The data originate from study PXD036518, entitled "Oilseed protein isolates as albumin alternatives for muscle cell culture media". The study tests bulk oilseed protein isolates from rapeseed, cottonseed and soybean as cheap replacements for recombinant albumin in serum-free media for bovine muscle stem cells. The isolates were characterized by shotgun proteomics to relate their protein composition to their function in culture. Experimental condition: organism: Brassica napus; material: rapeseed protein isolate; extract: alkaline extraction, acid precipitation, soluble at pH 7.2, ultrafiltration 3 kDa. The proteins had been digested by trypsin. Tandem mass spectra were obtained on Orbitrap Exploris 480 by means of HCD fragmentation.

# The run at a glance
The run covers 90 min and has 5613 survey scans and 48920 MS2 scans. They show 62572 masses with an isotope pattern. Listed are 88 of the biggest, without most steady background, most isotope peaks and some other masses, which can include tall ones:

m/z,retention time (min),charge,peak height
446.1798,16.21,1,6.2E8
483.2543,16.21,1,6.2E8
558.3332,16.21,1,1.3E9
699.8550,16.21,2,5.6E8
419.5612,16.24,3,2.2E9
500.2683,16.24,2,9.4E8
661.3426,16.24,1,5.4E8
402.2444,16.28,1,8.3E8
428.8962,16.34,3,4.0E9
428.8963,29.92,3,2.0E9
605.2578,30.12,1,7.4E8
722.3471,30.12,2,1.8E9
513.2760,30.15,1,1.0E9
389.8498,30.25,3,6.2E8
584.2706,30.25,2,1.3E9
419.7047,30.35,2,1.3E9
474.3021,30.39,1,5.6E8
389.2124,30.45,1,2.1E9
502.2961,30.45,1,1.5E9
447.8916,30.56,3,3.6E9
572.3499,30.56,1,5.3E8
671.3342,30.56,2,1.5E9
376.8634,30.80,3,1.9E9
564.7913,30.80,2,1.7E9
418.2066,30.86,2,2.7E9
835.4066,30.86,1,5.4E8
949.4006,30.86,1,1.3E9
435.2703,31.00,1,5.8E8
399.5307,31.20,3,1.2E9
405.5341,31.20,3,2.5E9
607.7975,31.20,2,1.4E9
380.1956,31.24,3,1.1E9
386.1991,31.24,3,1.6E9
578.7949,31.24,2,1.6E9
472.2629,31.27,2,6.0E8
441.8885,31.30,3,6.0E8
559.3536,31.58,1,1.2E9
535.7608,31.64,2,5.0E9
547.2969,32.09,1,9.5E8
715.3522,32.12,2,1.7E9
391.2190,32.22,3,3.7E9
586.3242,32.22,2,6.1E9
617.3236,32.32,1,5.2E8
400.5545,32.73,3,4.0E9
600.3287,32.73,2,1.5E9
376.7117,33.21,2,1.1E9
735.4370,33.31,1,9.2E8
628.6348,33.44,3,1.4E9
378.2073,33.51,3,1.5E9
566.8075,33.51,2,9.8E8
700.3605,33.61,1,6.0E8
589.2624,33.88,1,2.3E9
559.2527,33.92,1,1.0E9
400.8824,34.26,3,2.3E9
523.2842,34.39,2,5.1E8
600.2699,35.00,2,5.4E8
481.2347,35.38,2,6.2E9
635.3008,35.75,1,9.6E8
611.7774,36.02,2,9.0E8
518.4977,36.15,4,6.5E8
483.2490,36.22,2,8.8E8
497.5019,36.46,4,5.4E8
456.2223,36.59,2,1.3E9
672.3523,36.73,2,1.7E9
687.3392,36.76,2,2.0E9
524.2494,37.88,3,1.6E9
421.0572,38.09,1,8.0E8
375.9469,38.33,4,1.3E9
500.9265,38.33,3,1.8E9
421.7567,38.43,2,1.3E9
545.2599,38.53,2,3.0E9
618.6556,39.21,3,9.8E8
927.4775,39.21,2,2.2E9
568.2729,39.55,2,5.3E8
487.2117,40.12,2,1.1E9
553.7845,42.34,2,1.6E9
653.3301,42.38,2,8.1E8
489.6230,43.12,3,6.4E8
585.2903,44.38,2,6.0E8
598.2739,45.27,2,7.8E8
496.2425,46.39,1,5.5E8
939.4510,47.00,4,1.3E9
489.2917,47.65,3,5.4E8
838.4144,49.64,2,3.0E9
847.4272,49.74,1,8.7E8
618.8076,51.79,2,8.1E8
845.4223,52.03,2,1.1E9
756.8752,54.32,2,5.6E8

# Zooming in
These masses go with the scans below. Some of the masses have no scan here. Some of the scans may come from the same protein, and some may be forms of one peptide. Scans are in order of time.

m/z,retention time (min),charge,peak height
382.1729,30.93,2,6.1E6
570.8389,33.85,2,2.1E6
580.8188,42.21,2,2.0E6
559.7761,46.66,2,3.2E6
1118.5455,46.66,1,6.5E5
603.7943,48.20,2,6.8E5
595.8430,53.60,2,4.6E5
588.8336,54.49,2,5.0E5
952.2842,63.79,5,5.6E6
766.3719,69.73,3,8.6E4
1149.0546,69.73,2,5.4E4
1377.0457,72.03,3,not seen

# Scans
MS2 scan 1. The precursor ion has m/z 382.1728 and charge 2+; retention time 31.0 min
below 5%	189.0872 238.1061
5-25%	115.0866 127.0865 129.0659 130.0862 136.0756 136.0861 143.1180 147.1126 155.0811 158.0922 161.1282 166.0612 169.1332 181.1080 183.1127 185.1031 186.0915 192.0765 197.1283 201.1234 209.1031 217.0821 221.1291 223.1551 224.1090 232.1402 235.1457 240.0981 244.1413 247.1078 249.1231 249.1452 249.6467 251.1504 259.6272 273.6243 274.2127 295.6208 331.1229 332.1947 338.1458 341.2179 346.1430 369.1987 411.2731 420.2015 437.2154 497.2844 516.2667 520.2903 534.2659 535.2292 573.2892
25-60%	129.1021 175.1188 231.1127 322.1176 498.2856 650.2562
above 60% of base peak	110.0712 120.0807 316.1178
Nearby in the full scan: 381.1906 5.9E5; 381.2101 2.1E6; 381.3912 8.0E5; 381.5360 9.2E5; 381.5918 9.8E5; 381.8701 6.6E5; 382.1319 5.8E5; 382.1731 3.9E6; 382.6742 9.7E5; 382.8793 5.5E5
Best match: LDDMGGR
Certainty: 90%
Protein: BnaA01g18340D protein (BnaA01g18340D, A0A078GBZ3)
Labelled peaks:
158.09: y1-17
175.12: y1
201.12: a2
232.14: y2
420.20: y4
535.23: y5
650.26: y6

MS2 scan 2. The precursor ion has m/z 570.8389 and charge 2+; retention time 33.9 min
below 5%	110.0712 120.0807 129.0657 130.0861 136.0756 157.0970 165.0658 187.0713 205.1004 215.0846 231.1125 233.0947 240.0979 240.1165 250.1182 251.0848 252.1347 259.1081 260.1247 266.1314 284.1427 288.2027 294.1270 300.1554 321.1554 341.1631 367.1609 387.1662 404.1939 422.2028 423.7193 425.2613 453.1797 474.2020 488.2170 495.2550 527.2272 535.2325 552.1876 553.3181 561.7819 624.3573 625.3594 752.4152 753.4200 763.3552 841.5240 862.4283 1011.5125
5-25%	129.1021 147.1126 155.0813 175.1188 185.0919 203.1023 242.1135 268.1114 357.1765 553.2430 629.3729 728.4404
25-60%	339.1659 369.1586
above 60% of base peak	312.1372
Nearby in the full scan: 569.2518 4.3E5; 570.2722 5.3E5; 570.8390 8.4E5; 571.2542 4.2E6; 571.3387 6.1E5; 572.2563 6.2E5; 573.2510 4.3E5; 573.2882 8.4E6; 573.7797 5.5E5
Best match: GELLVGTPAKR
Certainty: 65%
Protein: Heat shock 70 kDa protein, mitochondrial (HID58_008420, A0ABQ8DPR7), if the peptide is right
Labelled peaks:
175.12: y1
187.07: b2
300.16: b3
629.37: y6
728.44: y7
841.52: y8

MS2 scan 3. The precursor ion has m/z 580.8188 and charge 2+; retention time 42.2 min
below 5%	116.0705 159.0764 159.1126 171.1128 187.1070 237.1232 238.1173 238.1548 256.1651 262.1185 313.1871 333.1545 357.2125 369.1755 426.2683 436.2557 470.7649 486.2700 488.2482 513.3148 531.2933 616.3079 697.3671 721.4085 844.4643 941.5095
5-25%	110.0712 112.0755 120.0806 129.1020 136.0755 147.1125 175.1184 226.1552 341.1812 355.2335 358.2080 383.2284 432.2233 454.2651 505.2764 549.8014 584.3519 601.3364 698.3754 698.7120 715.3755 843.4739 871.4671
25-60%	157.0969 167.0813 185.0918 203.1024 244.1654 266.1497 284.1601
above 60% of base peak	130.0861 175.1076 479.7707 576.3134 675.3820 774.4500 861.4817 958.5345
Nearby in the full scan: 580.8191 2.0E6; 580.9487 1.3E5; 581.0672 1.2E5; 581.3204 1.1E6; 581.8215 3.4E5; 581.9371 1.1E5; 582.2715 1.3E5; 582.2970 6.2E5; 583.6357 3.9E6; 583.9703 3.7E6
Best match: TTPSVVAFNPK
Certainty: 99%
Protein: Heat shock 70 kDa protein, mitochondrial (HID58_008420, A0ABQ8DPR7)
Labelled peaks:
120.08: imm F
129.10: y1-18
130.09: y1-17
147.11: y1
159.11: int SV-28
171.11: int VA
175.11: a2
185.09: b2-18
187.11: int SV
203.10: b2
226.16: y2-18
244.17: y2
262.12: int FN
266.15: int PSV-18
284.16: int PSV
333.15: int AFN
341.18: y3-17
357.21: int SVVA
358.21: y3
369.18: b4-18
383.23: int PSVV
432.22: int VAFN
454.27: int PSVVA
470.76: y9-18^2
479.77: y9^2
488.25: y4-17
505.28: y4
576.31: y5
601.34: int PSVVAF
675.38: y6
774.45: y7
843.47: y8-18
861.48: y8
941.51: y9-17
958.53: y9

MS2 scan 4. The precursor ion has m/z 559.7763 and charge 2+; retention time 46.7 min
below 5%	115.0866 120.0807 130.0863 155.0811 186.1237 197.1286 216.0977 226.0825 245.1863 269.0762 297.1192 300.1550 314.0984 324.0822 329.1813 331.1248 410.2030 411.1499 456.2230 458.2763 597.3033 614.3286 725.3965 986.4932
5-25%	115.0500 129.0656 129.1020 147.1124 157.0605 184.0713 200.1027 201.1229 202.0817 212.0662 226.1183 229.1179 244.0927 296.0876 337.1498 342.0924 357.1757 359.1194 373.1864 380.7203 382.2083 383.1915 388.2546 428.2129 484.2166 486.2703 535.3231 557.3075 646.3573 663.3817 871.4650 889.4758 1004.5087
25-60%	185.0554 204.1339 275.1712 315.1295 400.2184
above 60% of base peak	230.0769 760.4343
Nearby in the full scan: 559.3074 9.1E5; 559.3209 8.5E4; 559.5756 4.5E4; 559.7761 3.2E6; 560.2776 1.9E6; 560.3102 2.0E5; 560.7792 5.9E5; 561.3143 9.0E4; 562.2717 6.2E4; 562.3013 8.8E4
Best match: NEDPFQQIK
Certainty: 85%
Protein: Bifunctional lysine-specific demethylase and histidyl-hydroxylase (LOC107914056, A0A1U8KBC6, Gossypium hirsutum)
Labelled peaks:
120.08: imm F
129.10: y1-18
130.09: y1-17
147.11: y1
216.10: a2
226.08: b2-18
244.09: b2
331.12: a3
342.09: b3-17
359.12: b3
373.19: int PFQ
380.72: y6^2
388.25: y3
614.33: int PFQQI
646.36: y5-17
663.38: y5
760.43: y6
986.49: y8-18
1004.51: y8

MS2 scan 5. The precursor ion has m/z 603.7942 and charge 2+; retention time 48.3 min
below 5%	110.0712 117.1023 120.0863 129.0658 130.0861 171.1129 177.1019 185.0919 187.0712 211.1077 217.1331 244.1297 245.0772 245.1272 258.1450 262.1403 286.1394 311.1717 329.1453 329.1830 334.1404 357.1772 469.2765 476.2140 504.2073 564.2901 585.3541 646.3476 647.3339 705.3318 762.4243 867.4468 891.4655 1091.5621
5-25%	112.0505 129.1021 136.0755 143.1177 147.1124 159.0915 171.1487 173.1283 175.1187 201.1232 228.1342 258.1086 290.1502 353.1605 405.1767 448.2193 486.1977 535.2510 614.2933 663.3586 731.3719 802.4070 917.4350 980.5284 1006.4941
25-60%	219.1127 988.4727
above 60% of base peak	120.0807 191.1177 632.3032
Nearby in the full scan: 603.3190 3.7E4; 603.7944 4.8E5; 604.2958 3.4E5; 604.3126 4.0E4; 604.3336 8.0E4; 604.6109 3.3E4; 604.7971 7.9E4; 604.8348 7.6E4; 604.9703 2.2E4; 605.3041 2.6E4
Best match: AFADAVPSWDK
Certainty: 99%
Protein: Triosephosphate isomerase, chloroplastic (HID58_036222, A0ABQ8C743)
Labelled peaks:
120.08: imm F
129.10: y1-18
130.09: y1-17
143.12: int AV-28
147.11: y1
159.09: imm W
171.11: int AV
185.09: int PS
187.07: int AD
191.12: a2
219.11: b2
244.13: y2-18
258.11: int ADA
262.14: y2
286.14: int DAV
290.15: b3
334.14: int FAD
357.18: int ADAV
405.18: b4
448.22: y3
476.21: b5
486.20: int PSWD
535.25: y4
614.29: y5-18
632.30: y5
731.37: y6
802.41: y7
917.44: y8
988.47: y9

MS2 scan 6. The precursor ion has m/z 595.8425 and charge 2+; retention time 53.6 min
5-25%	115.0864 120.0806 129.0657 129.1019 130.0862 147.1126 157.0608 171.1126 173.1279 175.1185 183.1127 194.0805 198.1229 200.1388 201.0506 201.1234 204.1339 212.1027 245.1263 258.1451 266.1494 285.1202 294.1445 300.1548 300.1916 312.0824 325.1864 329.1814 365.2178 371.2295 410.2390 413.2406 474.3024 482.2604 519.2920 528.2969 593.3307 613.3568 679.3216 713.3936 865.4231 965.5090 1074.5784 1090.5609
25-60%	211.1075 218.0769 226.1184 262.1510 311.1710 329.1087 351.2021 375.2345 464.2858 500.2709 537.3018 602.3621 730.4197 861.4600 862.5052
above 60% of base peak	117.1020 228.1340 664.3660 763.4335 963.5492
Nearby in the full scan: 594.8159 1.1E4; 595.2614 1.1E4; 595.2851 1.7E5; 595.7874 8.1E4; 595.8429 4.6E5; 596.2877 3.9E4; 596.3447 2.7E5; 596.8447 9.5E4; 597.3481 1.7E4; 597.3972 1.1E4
Best match: VQTVVAEIFGK
Certainty: 99%
Protein: Heat shock 70 kDa protein, mitochondrial (HID58_008420, A0ABQ8DPR7)
Labelled peaks:
120.08: imm F
129.10: y1-18
130.09: y1-17
147.11: y1
171.11: int VA
173.13: int TV-28
183.11: int TV-18
200.14: a2
201.12: int TV
204.13: y2
211.11: b2-17
228.13: b2
300.15: int VAE
300.19: int TVV
311.17: b3-18
329.18: b3
351.20: y3
371.23: int TVVA
410.24: b4-18
413.24: int VAEI
464.29: y4
537.30: y10-18^2
593.33: y5
664.37: y6
763.43: y7
862.51: y8
963.55: y9
1074.58: y10-17

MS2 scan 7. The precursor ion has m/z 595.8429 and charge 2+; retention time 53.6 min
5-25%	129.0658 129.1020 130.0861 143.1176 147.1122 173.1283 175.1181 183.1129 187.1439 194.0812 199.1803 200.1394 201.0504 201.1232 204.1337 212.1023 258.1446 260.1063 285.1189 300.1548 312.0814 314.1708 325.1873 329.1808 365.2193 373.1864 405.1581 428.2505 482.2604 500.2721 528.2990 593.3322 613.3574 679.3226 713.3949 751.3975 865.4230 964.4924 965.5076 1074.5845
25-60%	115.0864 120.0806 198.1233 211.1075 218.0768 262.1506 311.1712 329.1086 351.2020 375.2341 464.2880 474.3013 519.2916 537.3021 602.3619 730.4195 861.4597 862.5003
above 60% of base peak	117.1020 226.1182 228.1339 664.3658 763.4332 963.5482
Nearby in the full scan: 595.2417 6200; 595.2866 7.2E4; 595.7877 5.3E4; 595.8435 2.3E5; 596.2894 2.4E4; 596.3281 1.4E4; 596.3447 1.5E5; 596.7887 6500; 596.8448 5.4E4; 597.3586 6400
The same precursor as scan 6 and at about the same time. The peaks in common include that scan's y2, y3, y4, y5, y6, y7, y8 and y9.
Best match: VQTVVAEIFGK
Certainty: 99%
Protein: Heat shock 70 kDa protein, mitochondrial (HID58_008420, A0ABQ8DPR7)
Labelled peaks:
120.08: imm F
129.10: y1-18
130.09: y1-17
147.11: y1
173.13: int TV-28
183.11: int TV-18
200.14: a2
201.12: int TV
204.13: y2
211.11: b2-17
228.13: b2
300.15: int VAE
311.17: b3-18
314.17: int AEI
329.18: b3
351.20: y3
428.25: b4
464.29: y4
537.30: y10-18^2
593.33: y5
664.37: y6
763.43: y7
862.50: y8
963.55: y9
1074.58: y10-17

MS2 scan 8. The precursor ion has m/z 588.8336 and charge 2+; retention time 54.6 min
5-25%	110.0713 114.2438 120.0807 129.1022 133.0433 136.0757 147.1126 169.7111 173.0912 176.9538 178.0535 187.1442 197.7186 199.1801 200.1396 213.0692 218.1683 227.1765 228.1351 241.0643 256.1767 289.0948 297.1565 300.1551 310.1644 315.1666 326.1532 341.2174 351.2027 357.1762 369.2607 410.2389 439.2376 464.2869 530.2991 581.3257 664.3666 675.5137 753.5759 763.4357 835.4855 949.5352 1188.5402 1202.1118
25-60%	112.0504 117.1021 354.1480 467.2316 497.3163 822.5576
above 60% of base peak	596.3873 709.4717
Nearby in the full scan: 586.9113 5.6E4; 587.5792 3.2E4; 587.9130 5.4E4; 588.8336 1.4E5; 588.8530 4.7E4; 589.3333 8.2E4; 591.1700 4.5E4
Best match: VQSVVAEIFGK
Certainty: 99%
Protein: a variant or close relative of Heat shock 70 kDa protein, mitochondrial (HID58_008420, A0ABQ8DPR7)
Labelled peaks:
120.08: imm F
129.10: y1-18
147.11: y1
200.14: a2
228.14: b2
297.16: b3-18
315.17: b3
351.20: y3
464.29: y4
530.30: y10-18^2
664.37: y6
763.44: y7
949.54: y9

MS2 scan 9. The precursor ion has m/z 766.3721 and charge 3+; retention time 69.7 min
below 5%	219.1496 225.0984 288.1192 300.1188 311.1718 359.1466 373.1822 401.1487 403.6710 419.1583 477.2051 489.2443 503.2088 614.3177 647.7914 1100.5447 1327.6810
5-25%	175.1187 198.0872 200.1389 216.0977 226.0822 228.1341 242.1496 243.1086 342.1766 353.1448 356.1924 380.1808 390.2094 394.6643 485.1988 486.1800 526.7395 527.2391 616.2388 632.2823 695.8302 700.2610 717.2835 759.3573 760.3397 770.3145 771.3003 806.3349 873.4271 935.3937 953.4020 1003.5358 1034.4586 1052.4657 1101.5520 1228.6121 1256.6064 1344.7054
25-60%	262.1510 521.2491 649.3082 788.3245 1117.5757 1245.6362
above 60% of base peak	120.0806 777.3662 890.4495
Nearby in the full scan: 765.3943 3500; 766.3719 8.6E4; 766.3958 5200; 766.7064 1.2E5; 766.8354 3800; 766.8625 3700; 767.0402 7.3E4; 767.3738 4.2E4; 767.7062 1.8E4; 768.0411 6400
Best match: QSTADMTAFVQNLLQQMQSR
Certainty: 99%
Protein: BnaA01g18340D protein (BnaA01g18340D, A0A078GBZ3)
Labelled peaks:
120.08: imm F
175.12: y1
198.09: b2-18
200.14: int VQ-28
216.10: b2
228.13: int VQ
242.15: int LQ
243.11: int QN
262.15: y2
288.12: int TAD
300.12: b3-17
342.18: int VQN
356.19: int QNL
373.18: y3-17
380.18: y6-18^2
390.21: y3
419.16: int TADM
485.20: b5-18
486.18: b5-17
489.24: int FVQN
503.21: b5
521.25: y4
614.32: y10-18^2
616.24: b6-18
632.28: y5-17
649.31: y5
717.28: b7-18
759.36: y6-18
760.34: y6-17
777.37: y6
788.32: b8-18
806.33: b8
873.43: y7-17
890.45: y7
935.39: b9-18
953.40: b9
1003.54: y8
1034.46: b10-18
1052.47: b10
1100.54: y9-17
1101.55: y9-17 isotope
1117.58: y9
1228.61: y10-17
1245.64: y10
1327.68: y11-17
1344.71: y11

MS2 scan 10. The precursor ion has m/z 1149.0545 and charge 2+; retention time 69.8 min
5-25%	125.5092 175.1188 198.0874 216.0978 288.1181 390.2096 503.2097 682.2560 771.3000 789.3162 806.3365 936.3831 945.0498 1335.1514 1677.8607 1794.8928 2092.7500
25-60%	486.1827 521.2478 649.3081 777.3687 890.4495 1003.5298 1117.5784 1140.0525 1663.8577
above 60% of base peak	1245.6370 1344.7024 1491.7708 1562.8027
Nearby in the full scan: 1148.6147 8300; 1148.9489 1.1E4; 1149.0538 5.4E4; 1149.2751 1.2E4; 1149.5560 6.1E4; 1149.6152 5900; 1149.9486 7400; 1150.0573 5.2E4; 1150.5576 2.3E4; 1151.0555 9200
The same neutral mass as scan 9, in a different charge state and at about the same time. Shared peaks include that scan's y4, y5, y6, y7, y8, y9, y10 and y11.
Best match: QSTADMTAFVQNLLQQMQSR
Certainty: 99%
Protein: BnaA01g18340D protein (BnaA01g18340D, A0A078GBZ3)
Labelled peaks:
175.12: y1
198.09: b2-18
216.10: b2
288.12: int TAD
390.21: y3
486.18: b5-17
503.21: b5
521.25: y4
649.31: y5
777.37: y6
806.34: b8
890.45: y7
936.38: b9-17
1003.53: y8
1117.58: y9
1140.05: precursor-18^2
1245.64: y10
1344.70: y11
1491.77: y12
1562.80: y13
1663.86: y14
1794.89: y15

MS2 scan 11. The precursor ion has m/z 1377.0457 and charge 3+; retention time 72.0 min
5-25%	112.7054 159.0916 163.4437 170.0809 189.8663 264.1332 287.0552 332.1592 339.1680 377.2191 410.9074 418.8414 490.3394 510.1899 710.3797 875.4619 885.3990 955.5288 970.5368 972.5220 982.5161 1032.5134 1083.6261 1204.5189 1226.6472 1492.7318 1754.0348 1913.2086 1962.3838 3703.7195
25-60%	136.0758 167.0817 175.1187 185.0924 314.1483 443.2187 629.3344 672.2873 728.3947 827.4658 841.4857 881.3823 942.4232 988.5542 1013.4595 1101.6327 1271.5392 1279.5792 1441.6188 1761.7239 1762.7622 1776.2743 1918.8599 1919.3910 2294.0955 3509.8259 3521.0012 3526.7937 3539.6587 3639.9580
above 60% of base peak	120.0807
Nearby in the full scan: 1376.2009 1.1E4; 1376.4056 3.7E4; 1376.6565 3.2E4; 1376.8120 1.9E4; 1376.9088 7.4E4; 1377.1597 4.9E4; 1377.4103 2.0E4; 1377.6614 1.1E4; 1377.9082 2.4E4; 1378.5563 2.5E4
Best match: unidentified

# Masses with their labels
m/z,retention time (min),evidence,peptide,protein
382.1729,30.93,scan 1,LDDMGGR,BnaA01g18340D protein (A0A078GBZ3)
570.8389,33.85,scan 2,GELLVGTPAKR (uncertain),"Heat shock 70 kDa protein, mitochondrial (A0ABQ8DPR7), if the peptide is right"
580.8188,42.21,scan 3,TTPSVVAFNPK,"Heat shock 70 kDa protein, mitochondrial (A0ABQ8DPR7)"
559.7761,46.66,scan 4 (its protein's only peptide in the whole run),NEDPFQQIK,Bifunctional lysine-specific demethylase and histidyl-hydroxylase (A0A1U8KBC6) (rests on one peptide)
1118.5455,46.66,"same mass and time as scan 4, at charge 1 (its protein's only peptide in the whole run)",NEDPFQQIK,Bifunctional lysine-specific demethylase and histidyl-hydroxylase (A0A1U8KBC6) (rests on one peptide)
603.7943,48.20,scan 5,AFADAVPSWDK,"Triosephosphate isomerase, chloroplastic (A0ABQ8C743)"
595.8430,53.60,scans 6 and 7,VQTVVAEIFGK,"Heat shock 70 kDa protein, mitochondrial (A0ABQ8DPR7)"
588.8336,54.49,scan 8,VQSVVAEIFGK,"a variant or close relative of Heat shock 70 kDa protein, mitochondrial (A0ABQ8DPR7)"
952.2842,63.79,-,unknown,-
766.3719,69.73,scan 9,QSTADMTAFVQNLLQQMQSR,BnaA01g18340D protein (A0A078GBZ3)
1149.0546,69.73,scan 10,QSTADMTAFVQNLLQQMQSR,BnaA01g18340D protein (A0A078GBZ3)
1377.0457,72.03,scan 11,unknown,-

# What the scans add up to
- Scans 1, 9 and 10: 2 peptides of BnaA01g18340D protein (BnaA01g18340D, A0A078GBZ3). These scans cover residues 922-941 and 969-975 of its 1013 residues.
- Scans 3, 6, 7 and 8: 3 peptides of Heat shock 70 kDa protein, mitochondrial (HID58_008420, A0ABQ8DPR7) or of its close relatives. Scan 2 may belong here too.